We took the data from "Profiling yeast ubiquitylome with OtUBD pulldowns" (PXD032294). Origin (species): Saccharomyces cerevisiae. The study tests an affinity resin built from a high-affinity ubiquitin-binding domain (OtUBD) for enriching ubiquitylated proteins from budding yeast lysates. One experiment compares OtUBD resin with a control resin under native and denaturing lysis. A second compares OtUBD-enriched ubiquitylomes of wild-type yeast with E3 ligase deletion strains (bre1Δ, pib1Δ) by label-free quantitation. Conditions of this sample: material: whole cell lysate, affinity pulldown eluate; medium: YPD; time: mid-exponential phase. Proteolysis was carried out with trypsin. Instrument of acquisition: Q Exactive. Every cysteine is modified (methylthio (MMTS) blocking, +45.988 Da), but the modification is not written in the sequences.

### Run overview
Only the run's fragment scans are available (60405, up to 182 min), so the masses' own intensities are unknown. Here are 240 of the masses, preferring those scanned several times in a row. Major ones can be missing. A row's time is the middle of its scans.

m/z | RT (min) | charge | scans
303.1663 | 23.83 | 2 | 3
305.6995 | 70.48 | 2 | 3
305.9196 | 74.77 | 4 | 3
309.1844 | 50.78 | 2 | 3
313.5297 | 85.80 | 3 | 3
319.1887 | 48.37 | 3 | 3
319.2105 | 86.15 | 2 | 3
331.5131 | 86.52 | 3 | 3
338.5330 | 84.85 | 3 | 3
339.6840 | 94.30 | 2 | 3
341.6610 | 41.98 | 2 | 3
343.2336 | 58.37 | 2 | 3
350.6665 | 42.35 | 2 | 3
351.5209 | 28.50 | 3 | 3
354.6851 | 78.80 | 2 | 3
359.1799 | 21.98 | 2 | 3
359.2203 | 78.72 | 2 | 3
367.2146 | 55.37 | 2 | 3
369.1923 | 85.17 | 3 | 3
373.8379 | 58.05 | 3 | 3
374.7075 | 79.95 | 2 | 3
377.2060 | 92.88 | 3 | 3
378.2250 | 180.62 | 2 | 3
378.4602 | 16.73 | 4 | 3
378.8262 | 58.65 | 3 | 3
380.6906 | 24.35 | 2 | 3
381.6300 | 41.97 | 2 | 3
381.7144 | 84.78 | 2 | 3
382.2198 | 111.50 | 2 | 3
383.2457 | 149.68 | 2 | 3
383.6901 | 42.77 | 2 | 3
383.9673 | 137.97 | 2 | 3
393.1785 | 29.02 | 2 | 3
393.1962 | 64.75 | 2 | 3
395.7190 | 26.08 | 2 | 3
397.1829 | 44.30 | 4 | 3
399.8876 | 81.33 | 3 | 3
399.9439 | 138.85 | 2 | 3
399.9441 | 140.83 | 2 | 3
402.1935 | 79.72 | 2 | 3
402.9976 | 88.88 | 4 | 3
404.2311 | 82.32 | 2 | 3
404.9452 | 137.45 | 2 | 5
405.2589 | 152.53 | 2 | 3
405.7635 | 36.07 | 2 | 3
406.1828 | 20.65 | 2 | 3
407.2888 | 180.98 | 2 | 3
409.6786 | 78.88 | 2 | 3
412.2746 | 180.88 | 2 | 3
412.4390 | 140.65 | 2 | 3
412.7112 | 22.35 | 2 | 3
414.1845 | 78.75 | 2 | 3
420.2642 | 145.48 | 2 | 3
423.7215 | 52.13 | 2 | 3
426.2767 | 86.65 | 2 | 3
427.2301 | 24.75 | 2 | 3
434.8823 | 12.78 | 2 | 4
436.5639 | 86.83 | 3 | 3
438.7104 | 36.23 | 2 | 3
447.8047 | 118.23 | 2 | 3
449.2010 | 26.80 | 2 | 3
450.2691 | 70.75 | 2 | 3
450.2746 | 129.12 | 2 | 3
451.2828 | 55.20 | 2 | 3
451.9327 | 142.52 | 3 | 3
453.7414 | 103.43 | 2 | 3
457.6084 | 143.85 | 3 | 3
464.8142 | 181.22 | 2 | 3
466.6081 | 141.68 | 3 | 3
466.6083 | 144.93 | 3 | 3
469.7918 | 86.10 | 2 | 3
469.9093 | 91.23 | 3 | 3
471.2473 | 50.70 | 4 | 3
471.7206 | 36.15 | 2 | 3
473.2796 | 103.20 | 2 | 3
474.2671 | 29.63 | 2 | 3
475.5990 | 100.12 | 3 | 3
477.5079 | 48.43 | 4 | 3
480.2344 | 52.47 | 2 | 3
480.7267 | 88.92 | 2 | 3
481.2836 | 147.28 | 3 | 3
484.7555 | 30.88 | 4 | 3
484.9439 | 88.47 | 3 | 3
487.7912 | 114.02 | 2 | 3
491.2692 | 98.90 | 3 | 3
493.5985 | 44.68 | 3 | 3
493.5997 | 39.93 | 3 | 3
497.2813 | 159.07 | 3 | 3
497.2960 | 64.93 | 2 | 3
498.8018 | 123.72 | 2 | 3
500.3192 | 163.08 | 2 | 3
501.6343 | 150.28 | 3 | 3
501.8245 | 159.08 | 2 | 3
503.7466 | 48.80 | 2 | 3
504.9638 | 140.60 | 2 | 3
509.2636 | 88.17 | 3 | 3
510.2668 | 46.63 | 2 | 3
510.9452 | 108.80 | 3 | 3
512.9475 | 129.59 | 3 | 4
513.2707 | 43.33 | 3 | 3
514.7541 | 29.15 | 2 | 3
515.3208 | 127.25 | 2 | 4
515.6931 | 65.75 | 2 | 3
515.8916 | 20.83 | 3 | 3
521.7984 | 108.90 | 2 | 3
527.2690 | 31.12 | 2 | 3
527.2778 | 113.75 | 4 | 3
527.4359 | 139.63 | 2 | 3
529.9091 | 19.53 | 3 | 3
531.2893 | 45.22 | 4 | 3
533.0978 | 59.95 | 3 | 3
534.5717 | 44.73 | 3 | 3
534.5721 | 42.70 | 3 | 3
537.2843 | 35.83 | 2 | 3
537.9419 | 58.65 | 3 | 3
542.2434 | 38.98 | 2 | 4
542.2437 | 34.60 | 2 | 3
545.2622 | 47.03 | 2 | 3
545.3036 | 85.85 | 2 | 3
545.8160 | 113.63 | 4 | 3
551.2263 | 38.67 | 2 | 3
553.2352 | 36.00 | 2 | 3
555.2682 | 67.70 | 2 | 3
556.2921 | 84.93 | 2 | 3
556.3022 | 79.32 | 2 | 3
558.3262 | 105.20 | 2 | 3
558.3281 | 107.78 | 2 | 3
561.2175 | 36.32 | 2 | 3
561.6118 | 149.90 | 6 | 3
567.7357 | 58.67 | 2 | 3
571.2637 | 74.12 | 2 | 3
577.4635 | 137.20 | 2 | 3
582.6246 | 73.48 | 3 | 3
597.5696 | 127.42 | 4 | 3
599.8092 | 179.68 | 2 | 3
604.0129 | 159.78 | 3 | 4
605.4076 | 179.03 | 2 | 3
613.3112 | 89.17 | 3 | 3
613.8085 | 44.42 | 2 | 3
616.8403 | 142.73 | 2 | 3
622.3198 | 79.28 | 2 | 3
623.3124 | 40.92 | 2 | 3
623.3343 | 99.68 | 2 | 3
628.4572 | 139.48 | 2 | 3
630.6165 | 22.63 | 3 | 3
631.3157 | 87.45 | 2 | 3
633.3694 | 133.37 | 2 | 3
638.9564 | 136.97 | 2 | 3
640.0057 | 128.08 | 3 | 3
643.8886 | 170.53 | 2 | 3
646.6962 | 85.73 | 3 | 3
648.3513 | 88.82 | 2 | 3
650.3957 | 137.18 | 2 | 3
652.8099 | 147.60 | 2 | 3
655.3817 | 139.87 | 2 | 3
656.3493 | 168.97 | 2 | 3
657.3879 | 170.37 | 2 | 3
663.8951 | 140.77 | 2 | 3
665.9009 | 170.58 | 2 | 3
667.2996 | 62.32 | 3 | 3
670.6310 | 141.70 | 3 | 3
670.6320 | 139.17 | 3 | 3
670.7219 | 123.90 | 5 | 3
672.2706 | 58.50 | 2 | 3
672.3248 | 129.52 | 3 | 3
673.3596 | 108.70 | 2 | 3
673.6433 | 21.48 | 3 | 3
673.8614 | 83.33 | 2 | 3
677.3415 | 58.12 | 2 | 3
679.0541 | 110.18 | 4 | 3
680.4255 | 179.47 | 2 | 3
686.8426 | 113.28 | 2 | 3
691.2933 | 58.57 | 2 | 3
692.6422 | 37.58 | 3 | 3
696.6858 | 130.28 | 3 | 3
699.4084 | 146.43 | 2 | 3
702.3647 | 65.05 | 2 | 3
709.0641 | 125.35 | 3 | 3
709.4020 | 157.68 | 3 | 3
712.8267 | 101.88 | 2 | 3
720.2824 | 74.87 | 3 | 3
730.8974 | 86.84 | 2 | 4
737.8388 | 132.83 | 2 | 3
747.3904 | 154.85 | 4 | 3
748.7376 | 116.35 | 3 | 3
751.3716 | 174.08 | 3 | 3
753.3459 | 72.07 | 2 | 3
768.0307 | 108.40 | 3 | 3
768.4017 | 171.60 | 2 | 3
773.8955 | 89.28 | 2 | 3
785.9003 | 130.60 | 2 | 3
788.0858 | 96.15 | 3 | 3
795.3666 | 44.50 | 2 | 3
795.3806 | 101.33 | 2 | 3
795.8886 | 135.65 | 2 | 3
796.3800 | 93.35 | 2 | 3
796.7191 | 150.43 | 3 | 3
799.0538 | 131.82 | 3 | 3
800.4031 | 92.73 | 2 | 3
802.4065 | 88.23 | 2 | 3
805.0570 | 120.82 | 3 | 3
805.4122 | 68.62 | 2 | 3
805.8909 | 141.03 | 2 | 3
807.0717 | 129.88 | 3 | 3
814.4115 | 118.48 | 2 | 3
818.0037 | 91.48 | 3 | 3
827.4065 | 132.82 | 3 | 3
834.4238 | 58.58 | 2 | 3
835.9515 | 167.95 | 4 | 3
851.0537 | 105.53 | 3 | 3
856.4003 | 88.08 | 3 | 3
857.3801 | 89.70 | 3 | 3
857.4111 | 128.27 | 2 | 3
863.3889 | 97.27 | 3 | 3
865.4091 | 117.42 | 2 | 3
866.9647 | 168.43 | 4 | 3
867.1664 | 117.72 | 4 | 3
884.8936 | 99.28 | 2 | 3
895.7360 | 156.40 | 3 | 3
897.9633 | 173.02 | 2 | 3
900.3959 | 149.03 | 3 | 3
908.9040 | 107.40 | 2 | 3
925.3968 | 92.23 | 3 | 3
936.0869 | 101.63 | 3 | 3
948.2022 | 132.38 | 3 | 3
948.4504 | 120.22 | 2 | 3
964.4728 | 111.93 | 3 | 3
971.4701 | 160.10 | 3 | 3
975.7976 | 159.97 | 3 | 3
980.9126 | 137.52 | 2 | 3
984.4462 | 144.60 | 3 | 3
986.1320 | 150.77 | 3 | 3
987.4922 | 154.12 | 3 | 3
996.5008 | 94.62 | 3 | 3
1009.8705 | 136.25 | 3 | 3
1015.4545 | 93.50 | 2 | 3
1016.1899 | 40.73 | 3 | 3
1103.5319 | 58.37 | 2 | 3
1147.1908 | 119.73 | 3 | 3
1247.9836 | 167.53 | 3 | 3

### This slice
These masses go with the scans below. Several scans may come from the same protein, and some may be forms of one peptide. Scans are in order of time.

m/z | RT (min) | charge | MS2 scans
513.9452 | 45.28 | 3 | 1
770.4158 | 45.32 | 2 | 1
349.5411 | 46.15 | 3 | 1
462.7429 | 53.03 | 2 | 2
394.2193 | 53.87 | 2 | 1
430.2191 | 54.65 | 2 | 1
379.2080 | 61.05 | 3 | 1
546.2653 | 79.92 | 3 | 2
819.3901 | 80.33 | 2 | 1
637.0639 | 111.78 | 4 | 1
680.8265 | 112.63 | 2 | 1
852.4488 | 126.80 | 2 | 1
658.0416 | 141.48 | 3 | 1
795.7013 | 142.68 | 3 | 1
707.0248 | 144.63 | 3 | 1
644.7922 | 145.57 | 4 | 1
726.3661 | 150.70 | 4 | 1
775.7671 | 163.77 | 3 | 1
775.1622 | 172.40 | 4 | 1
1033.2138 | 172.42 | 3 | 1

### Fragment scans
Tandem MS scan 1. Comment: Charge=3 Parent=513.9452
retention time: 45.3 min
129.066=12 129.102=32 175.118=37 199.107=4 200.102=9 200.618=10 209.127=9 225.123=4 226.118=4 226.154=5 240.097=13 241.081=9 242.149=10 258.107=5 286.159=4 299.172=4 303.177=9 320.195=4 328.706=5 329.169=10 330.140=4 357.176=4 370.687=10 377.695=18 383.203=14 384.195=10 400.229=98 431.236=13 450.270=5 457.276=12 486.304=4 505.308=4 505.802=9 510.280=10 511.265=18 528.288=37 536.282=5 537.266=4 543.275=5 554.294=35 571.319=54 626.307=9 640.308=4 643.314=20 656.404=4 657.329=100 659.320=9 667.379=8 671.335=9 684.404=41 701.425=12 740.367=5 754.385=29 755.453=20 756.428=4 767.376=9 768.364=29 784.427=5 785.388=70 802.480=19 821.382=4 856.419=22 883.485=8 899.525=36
Ranking:
* KLSQNLAQEQPQR | 99%
Protein: Uncharacterized protein YMR160W (YMR160W, Q03823)
Assigned peaks: 175.118: y1 +R, 303.177: y2 +Q, 400.229: y3 +P, 200.618: y3 2+, 528.288: y4 +Q, 657.329: y5 +E, 329.169: y5 2+, 785.388: y6 +Q, 856.419: y7 +A, 457.276: b4, 571.319: b5 +N, 684.404: b6 +L, 383.203: y3-NH3, 510.280: y4-H2O, 511.265: y4-NH3, 640.308: y5-NH3, 767.376: y6-H2O, 768.364: y6-NH3, 384.195: y6-H2O 2+, 554.294: b5-NH3, 667.379: b6-NH3, 656.404: a6, 200.102: int. AQ, 226.118: int. QP, 240.097: int. QE-H2O, 258.107: int. QE, 299.172: int. NLA, 330.140: int. SQN

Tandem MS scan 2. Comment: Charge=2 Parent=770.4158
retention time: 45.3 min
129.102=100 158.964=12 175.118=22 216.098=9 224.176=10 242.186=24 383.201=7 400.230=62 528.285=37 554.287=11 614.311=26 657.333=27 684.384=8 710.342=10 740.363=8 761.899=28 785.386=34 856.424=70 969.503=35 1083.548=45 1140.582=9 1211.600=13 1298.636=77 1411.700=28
The same neutral mass as scan 1, at another charge and at about the same time. Shared peaks include that scan's y1, y3, y4, y5, y6 and y7.
Ranking:
* KLSQNLAQEQPQR | 99%
Protein: Uncharacterized protein YMR160W (YMR160W, Q03823)
Assigned peaks: 175.118: y1 +R, 400.230: y3 +PQ, 528.285: y4 +Q, 657.333: y5 +E, 785.386: y6 +Q, 856.424: y7 +A, 969.503: y8 +L, 1083.548: y9 +N, 1211.600: y10 +Q, 1298.636: y11 +S, 1411.700: y12 +L, 242.186: b2 +KL, 1140.582: b10, 383.201: y3-NH3, 224.176: b2-H2O, 554.287: b5-NH3, 761.899: precursor-NH3 2+, 216.098: int. SQ

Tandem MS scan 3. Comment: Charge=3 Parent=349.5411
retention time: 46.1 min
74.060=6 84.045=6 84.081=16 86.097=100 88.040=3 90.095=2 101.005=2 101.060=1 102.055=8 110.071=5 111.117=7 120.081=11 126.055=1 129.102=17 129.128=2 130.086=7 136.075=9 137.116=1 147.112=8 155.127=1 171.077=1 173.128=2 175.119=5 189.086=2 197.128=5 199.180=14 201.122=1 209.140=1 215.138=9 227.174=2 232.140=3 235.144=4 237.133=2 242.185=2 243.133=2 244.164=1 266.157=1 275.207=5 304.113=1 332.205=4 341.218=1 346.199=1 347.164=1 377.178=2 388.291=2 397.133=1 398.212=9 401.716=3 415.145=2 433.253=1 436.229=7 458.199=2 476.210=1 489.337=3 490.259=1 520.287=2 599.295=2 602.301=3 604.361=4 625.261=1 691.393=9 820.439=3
Ranking:
* LLESDTIKK | 99%
Protein: Ubiquitin carboxyl-terminal hydrolase 2 (UBP2, Q01476)
Assigned peaks: 147.112: y1 +K, 74.060: y1 2+, 275.207: y2 +K, 388.291: y3 +I, 489.337: y4 +T, 604.361: y5 +D, 691.393: y6 +S, 346.199: y6 2+, 820.439: y7 +E, 227.174: b2 +LL, 129.102: y1-H2O, 130.086: y1-NH3, 401.716: y7-H2O 2+, 199.180: a2, 197.128: int. TI-H2O, 215.138: int. TI, 242.185: int. IK, 243.133: int. LE, 304.113: int. SDT, 84.045: imm E-H2O, 84.081: imm K-NH3, 86.097: imm L/I, 88.040: imm D, 102.055: imm E

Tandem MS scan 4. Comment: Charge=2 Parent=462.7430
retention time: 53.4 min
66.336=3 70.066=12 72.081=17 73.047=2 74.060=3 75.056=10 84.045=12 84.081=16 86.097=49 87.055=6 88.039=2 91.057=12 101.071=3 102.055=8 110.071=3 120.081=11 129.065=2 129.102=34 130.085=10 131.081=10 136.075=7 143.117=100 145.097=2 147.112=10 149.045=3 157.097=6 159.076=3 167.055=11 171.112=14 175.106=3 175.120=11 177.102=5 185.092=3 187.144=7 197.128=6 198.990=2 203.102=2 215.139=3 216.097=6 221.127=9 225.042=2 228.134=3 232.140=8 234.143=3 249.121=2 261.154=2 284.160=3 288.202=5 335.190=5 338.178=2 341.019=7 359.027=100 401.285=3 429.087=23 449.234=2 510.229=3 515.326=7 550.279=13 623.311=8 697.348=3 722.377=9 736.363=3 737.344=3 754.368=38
Ranking:
* GIGFTNTSK | 99%
Protein: rRNA processing protein RCL1 (RCL1, Q08096)
Assigned peaks: 147.112: y1 +K, 234.143: y2 +S, 335.190: y3 +T, 449.234: y4 +N, 550.279: y5 +T, 697.348: y6 +F, 754.368: y7 +G, 171.112: b2 +GI, 228.134: b3 +G, 129.102: y1-H2O, 130.085: y1-NH3, 736.363: y7-H2O, 737.344: y7-NH3, 143.117: a2, 74.060: imm T, 84.081: imm K-NH3, 86.097: imm L/I, 87.055: imm N, 120.081: imm F

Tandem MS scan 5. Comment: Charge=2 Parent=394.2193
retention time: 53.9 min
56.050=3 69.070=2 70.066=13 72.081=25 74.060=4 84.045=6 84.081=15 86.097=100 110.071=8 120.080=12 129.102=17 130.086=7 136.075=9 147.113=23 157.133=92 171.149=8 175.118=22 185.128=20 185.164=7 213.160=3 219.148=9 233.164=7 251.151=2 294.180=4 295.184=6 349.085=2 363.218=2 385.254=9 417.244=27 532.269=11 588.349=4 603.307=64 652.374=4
Ranking:
* AIADLER | 95%
Protein: DNA-directed RNA polymerase I subunit RPA49 (RPA49, Q01080)
Assigned peaks: 175.118: y1 +R, 417.244: y3 +LE, 532.269: y4 +D, 603.307: y5 +A, 185.128: b2 +AI, 157.133: a2, 84.045: imm E-H2O, 86.097: imm L/I

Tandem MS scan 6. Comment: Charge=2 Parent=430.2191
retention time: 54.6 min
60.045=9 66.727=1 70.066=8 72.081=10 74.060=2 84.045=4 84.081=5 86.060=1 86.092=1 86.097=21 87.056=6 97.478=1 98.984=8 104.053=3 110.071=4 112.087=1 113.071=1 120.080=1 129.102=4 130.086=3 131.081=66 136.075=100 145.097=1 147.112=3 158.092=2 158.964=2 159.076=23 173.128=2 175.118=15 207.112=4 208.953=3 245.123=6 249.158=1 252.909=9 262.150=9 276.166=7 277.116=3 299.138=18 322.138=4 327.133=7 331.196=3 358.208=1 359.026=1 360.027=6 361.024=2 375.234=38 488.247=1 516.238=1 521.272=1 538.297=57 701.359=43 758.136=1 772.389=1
Ranking:
* SAYYLSR | 99%
Protein: Uncharacterized protein YMR160W (YMR160W, Q03823)
Assigned peaks: 175.118: y1 +R, 262.150: y2 +S, 375.234: y3 +L, 538.297: y4 +Y, 701.359: y5 +Y, 772.389: y6 +A, 159.076: b2 +SA, 322.138: b3 +Y, 158.092: y1-NH3, 245.123: y2-NH3, 358.208: y3-NH3, 521.272: y4-NH3, 60.045: a1, 131.081: a2, 299.138: int. YY-CO, 327.133: int. YY, 86.097: imm L/I, 112.087: imm R-NH3, 136.075: imm Y

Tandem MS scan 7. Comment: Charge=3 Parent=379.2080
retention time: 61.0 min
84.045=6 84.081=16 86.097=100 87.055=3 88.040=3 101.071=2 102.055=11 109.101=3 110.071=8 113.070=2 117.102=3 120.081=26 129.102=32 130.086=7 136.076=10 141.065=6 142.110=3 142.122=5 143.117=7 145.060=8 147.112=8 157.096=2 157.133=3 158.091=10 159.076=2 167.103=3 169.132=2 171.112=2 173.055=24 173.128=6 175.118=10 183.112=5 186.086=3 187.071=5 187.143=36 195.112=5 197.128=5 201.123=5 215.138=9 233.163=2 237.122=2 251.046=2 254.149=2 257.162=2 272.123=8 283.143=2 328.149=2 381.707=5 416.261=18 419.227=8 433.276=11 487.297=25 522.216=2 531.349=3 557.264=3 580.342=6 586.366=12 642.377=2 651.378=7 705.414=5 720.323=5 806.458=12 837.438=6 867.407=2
Ranking:
* NALGEAFGTKK | 99%
Protein: DNA-directed RNA polymerase I subunit RPA49 (RPA49, Q01080)
Assigned peaks: 147.112: y1 +K, 433.276: y4 +GTK, 580.342: y5 +F, 651.378: y6 +A, 837.438: y8 +GE, 419.227: y8 2+, 186.086: b2 +NA, 129.102: y1-H2O, 130.086: y1-NH3, 381.707: y7-H2O 2+, 87.055: a1, 158.091: a2, 84.045: imm E-H2O, 84.081: imm K-NH3, 86.097: imm L/I, 102.055: imm E, 120.081: imm F

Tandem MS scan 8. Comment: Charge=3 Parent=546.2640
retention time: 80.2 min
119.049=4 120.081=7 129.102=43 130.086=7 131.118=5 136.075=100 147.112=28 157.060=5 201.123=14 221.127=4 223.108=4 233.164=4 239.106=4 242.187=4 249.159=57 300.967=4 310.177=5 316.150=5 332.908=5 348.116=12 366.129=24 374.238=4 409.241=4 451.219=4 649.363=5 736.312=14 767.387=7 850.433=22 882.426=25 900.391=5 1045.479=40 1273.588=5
Ranking:
* IYSDIYDDDKVYK | 98%
Protein: Uncharacterized protein YMR160W (YMR160W, Q03823)
Assigned peaks: 147.112: y1 +K, 310.177: y2 +Y, 409.241: y3 +V, 767.387: y6 +DDK, 882.426: y7 +D, 1045.479: y8 +Y, 1273.588: y10 +DI, 129.102: y1-H2O, 130.086: y1-NH3, 249.159: a2, 316.150: int. SDI, 348.116: int. YSD-H2O, 366.129: int. YSD, 136.075: imm Y

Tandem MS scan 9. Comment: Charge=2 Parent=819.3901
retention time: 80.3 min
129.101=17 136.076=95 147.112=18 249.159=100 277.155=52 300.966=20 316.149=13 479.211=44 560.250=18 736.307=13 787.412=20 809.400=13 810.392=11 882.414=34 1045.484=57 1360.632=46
Ranking:
* IYSDIYDDDKVYK as its M+1 isotope | 90%
Protein: Uncharacterized protein YMR160W (YMR160W, Q03823)
Assigned peaks: 147.112: y1 +K, 882.414: y7, 1045.484: y8 +Y, 1360.632: y11 +SDI, 277.155: b2 +IY, 479.211: b4 +SD, 129.101: y1-H2O, 249.159: a2, 810.392: precursor-NH3 2+, 316.149: int. SDI, 136.076: imm Y

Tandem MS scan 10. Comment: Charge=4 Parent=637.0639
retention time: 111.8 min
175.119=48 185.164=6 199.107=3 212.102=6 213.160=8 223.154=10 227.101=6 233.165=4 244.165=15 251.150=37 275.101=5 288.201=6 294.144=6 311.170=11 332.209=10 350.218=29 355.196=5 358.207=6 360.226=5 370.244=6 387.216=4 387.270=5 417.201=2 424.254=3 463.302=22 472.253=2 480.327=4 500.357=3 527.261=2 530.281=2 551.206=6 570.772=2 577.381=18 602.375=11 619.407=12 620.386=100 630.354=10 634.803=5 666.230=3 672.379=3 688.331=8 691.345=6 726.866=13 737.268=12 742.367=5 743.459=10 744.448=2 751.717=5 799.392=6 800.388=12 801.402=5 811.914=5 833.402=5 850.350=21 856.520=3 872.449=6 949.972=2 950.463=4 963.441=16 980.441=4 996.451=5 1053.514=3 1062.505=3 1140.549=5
Ranking:
* (ac)-SYPEKFEGIAIQSHEDWKNPK | 90%
Protein: NADP-dependent alcohol dehydrogenase 6 (ADH6, Q04894)
Assigned peaks: 244.165: y2 +PK, 358.207: y3 +N, 672.379: y5 +WK, 1053.514: y8 +HED, 527.261: y8 2+, 1140.549: y9 +S, 570.772: y9 2+, 634.803: y10 2+ +Q, 691.345: y11 2+ +I, 726.866: y12 2+ +A, 811.914: y14 2+ +GI, 949.972: y16 2+ +FE, 751.717: y19 3+ +PEK, 980.441: b8, 800.388: b20 3+, 275.101: b2-H2O

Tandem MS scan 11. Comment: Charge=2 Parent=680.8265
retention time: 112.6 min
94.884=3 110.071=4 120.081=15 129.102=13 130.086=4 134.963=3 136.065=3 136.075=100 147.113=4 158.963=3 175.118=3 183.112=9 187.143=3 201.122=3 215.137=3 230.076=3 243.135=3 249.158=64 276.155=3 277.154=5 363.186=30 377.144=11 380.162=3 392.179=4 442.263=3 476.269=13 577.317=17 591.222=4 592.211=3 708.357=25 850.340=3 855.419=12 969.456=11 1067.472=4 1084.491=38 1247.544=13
Ranking:
* LYDNFMTISEK | 99%
Protein: Uncharacterized protein YMR160W (YMR160W, Q03823)
Assigned peaks: 147.113: y1 +K, 276.155: y2 +E, 363.186: y3 +S, 476.269: y4 +I, 577.317: y5 +T, 708.357: y6 +M, 855.419: y7 +F, 969.456: y8 +N, 1084.491: y9 +D, 1247.544: y10 +Y, 277.154: b2 +LY, 392.179: b3 +D, 129.102: y1-H2O, 130.086: y1-NH3, 1067.472: b9-H2O, 249.158: a2, 183.112: int. IS-H2O, 187.143: int. TI-CO, 201.122: int. IS, 215.137: int. TI, 230.076: int. DN, 377.144: int. DNF, 380.162: int. FMT, 120.081: imm F, 136.075: imm Y

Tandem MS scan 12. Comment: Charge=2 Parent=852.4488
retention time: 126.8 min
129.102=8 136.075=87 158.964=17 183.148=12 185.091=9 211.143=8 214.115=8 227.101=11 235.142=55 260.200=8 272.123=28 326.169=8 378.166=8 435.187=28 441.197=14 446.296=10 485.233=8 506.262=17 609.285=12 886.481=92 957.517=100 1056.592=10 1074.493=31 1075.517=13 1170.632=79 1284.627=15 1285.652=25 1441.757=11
Ranking:
* YVDGVNVAPEVDSVLK | 99%
Protein: Glucose-6-phosphate isomerase (PGI1, P12709)
Assigned peaks: 260.200: y2 +LK, 446.296: y4 +SV, 886.481: y8, 957.517: y9 +A, 1056.592: y10 +V, 1170.632: y11 +N, 1441.757: y14 +DGV, 378.166: b3 +YVD, 435.187: b4 +G, 129.102: y1-H2O, 235.142: a2, 227.101: int. PE, 272.123: int. VDG, 326.169: int. PEV, 441.197: int. PEVD, 136.075: imm Y

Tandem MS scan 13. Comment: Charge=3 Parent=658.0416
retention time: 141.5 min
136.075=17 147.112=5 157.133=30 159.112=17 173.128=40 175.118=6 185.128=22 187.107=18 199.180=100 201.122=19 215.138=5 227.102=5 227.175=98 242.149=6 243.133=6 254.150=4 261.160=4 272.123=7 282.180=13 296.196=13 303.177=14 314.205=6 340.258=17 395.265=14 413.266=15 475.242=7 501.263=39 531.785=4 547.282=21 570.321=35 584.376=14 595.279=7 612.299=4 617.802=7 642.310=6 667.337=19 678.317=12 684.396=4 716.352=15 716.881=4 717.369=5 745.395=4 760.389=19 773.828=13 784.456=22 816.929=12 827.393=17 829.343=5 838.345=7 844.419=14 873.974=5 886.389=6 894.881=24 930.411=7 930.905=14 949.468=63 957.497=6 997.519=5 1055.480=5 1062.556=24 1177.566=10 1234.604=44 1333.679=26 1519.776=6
Ranking:
* IIIISVVGDLPEKYEQR | 99%
Protein: Uncharacterized protein YMR160W (YMR160W, Q03823)
Assigned peaks: 175.118: y1 +R, 303.177: y2 +Q, 595.279: y4 +YE, 949.468: y7 +PEK, 475.242: y7 2+, 1062.556: y8 +L, 531.785: y8 2+, 1177.566: y9 +D, 1234.604: y10 +G, 617.802: y10 2+, 1333.679: y11 +V, 667.337: y11 2+, 716.881: y12 2+ +V, 1519.776: y13 +S, 760.389: y13 2+, 816.929: y14 2+ +I, 227.175: b2 +II, 340.258: b3 +I, 199.180: a2, 159.112: int. SV-CO, 173.128: int. IS-CO, 187.107: int. SV, 201.122: int. IS, 227.102: int. PE, 272.123: int. VGD, 296.196: int. IIS-H2O, 314.205: int. IIS, 136.075: imm Y

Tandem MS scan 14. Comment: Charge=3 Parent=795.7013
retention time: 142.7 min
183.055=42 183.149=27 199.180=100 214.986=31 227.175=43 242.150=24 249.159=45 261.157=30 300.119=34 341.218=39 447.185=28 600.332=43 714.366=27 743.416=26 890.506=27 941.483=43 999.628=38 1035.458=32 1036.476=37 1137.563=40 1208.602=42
Ranking: not identified

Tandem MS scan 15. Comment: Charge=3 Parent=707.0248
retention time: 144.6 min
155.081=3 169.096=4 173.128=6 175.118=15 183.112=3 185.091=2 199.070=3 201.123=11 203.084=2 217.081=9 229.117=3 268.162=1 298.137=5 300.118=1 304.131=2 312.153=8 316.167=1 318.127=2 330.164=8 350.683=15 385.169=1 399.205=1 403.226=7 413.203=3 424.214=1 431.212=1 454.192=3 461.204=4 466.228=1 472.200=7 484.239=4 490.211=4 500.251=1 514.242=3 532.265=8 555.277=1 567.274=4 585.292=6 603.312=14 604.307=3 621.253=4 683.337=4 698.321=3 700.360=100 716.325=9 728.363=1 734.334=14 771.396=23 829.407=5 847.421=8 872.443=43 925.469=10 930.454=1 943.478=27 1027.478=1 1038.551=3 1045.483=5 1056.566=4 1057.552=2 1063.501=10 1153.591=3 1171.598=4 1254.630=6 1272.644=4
Ranking:
* ISETTAMITDIATAPAEIDR | 99%
Protein: Pyruvate decarboxylase isozyme 1 (PDC1, P06169)
Assigned peaks: 175.118: y1 +R, 403.226: y3 +ID, 603.312: y5 +AE, 700.360: y6 +P, 350.683: y6 2+, 771.396: y7 +A, 872.443: y8 +T, 943.478: y9 +A, 1056.566: y10 +I, 1171.598: y11 +D, 1272.644: y12 +T, 201.123: b2 +IS, 330.164: b3 +E, 431.212: b4 +T, 532.265: b5 +T, 734.334: b7 +AM, 847.421: b8 +I, 1063.501: b10 +TD, 683.337: y6-NH3, 925.469: y9-H2O, 1038.551: y10-H2O, 1153.591: y11-H2O, 1254.630: y12-H2O, 183.112: b2-H2O, 312.153: b3-H2O, 413.203: b4-H2O, 585.292: b6-H2O, 716.325: b7-H2O, 829.407: b8-H2O, 930.454: b9-H2O, 1045.483: b10-H2O, 173.128: a2, 169.096: int. AP, 199.070: int. SE-H2O, 203.084: int. AM, 217.081: int. SE, 229.117: int. DI, 298.137: int. PAE, 300.118: int. SET-H2O, 304.131: int. TAM, 316.167: int. AMI, 318.127: int. SET, 461.204: int. MITD

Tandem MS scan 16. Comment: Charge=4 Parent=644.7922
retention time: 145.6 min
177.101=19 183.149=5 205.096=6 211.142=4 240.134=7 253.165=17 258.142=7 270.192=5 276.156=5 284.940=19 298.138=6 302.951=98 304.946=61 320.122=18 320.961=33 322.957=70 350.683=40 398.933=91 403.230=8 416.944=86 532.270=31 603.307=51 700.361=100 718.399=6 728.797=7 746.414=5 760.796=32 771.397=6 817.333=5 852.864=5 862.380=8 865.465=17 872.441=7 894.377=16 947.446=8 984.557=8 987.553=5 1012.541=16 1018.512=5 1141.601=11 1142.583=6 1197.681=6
Ranking: no reliable match

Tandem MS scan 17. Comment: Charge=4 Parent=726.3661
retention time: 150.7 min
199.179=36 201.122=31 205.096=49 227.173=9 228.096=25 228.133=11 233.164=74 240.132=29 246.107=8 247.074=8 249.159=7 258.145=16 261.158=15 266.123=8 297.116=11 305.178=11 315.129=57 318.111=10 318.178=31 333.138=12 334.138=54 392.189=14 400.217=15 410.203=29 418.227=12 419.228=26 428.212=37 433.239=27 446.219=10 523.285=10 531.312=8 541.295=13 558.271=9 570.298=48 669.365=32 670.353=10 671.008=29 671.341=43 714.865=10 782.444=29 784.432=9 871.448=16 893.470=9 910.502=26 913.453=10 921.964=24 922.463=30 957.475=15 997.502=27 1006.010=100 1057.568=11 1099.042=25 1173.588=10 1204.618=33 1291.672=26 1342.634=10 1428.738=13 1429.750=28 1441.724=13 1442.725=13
Ranking:
* STGSILFGEPATNAQHSFFQLVHQGTK | 99%
Protein: Glucose-6-phosphate isomerase (PGI1, P12709)
Assigned peaks: 305.178: y3 +GTK, 433.239: y4 +Q, 570.298: y5 +H, 669.365: y6 +V, 782.444: y7 +L, 910.502: y8 +Q, 1057.568: y9 +F, 1204.618: y10 +F, 1291.672: y11 +S, 1428.738: y12 +H, 714.865: y12 2+, 871.448: y15 2+ +NAQ, 921.964: y16 2+ +T, 957.475: y17 2+ +A, 1006.010: y18 2+ +P, 671.008: y18 3+, 1099.042: y20 2+ +GE, 246.107: b3 +STG, 333.138: b4 +S, 446.219: b5 +I, 893.470: y8-NH3, 913.453: y16-NH3 2+, 997.502: y18-NH3 2+, 228.096: b3-H2O, 315.129: b4-H2O, 428.212: b5-H2O, 541.295: b6-H2O, 418.227: a5, 199.179: int. IL-CO, 201.122: int. SI, 205.096: int. FG, 227.173: int. IL, 233.164: int. LF-CO, 240.132: int. GSI-H2O, 258.145: int. GSI, 261.158: int. LF, 266.123: int. QH, 318.178: int. LFG, 334.138: int. FGE, 671.341: y18 3+ iso1, 922.463: y16 2+ iso1

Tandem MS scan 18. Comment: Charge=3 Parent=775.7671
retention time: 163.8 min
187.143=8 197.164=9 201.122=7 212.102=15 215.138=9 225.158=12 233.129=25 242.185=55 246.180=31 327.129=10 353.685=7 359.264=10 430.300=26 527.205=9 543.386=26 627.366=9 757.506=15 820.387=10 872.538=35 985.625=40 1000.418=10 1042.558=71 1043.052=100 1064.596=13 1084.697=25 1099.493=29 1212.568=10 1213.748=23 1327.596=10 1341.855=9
Ranking:
* LKPNDAESEKEVIDTILALVK | 99%
Protein: Pyruvate decarboxylase isozyme 1 (PDC1, P06169)
Assigned peaks: 246.180: y2 +VK, 359.264: y3 +L, 430.300: y4 +A, 543.386: y5 +L, 757.506: y7 +TI, 872.538: y8 +D, 985.625: y9 +I, 1084.697: y10 +V, 1213.748: y11 +E, 1042.558: y19 2+, 242.185: b2 +LK, 225.158: b2-NH3, 187.143: int. TI-CO, 212.102: int. PN, 215.138: int. TI, 327.129: int. PND, 527.205: int. PNDAE, 1043.052: y19 2+ iso1

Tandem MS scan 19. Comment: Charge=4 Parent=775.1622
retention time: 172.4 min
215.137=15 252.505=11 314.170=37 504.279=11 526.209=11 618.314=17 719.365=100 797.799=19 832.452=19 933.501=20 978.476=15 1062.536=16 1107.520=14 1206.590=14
Ranking:
* VVDPETTLFLIASKTFTTAETITNANTAK | 90%
Protein: Glucose-6-phosphate isomerase (PGI1, P12709)
Assigned peaks: 504.279: y5, 618.314: y6 +N, 719.365: y7 +T, 832.452: y8 +I, 933.501: y9 +T, 1062.536: y10 +E, 314.170: b3 +VVD, 215.137: int. TL

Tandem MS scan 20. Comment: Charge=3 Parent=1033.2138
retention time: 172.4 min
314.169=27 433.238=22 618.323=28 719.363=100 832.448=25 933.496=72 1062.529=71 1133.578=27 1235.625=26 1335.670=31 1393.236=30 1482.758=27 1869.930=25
Same neutral mass as scan 19, at another charge and at about the same time. Shared peaks include scan 19's b3, y6, y7, y8, y9 and y10.
Ranking:
* VVDPETTLFLIASKTFTTAETITNANTAK | 90%
Protein: Glucose-6-phosphate isomerase (PGI1, P12709)
Assigned peaks: 433.238: y4, 618.323: y6 +NA, 719.363: y7 +T, 832.448: y8 +I, 933.496: y9 +T, 1062.529: y10 +E, 1133.578: y11 +A, 1335.670: y13 +TT, 1869.930: y18, 314.169: b3 +VVD

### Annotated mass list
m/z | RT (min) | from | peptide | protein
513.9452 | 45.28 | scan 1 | KLSQNLAQEQPQR | YMR160W
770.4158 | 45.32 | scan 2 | KLSQNLAQEQPQR | YMR160W
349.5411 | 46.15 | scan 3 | LLESDTIKK | UBP2
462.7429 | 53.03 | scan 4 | GIGFTNTSK | RCL1
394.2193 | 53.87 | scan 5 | AIADLER | RPA49
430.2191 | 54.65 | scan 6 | SAYYLSR | YMR160W
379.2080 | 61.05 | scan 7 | NALGEAFGTKK | RPA49
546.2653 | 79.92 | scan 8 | IYSDIYDDDKVYK | YMR160W
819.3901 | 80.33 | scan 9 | IYSDIYDDDKVYK as its M+1 isotope | YMR160W
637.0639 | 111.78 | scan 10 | (ac)-SYPEKFEGIAIQSHEDWKNPK | ADH6
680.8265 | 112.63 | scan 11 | LYDNFMTISEK | YMR160W
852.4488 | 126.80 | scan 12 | YVDGVNVAPEVDSVLK | PGI1
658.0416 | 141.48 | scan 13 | IIIISVVGDLPEKYEQR | YMR160W
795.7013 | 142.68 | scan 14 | unlabelled | -
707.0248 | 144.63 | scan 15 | ISETTAMITDIATAPAEIDR | PDC1
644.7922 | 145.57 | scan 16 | unlabelled | -
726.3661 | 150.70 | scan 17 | STGSILFGEPATNAQHSFFQLVHQGTK | PGI1
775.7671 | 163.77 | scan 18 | LKPNDAESEKEVIDTILALVK | PDC1
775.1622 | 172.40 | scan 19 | VVDPETTLFLIASKTFTTAETITNANTAK | PGI1
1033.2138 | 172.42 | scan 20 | VVDPETTLFLIASKTFTTAETITNANTAK | PGI1

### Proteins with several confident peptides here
- Scans 1, 2, 6, 8, 9, 11 and 13: 5 peptides of Uncharacterized protein YMR160W (YMR160W, Q03823). These scans cover residues 247-263, 270-289, 474-484 and 664-676 of its 816 residues.
- Scans 5 and 7: 2 peptides of DNA-directed RNA polymerase I subunit RPA49 (RPA49, Q01080). These scans cover residues 126-136 and 140-146 of its 415 residues.
- Scans 12, 17, 19 and 20: 3 peptides of Glucose-6-phosphate isomerase (PGI1, P12709). These scans cover residues 121-136, 206-234 and 383-409 of its 554 residues.
- Scans 15 and 18: 2 peptides of Pyruvate decarboxylase isozyme 1 (PDC1, P06169). These scans cover residues 132-151 and 189-209 of its 563 residues.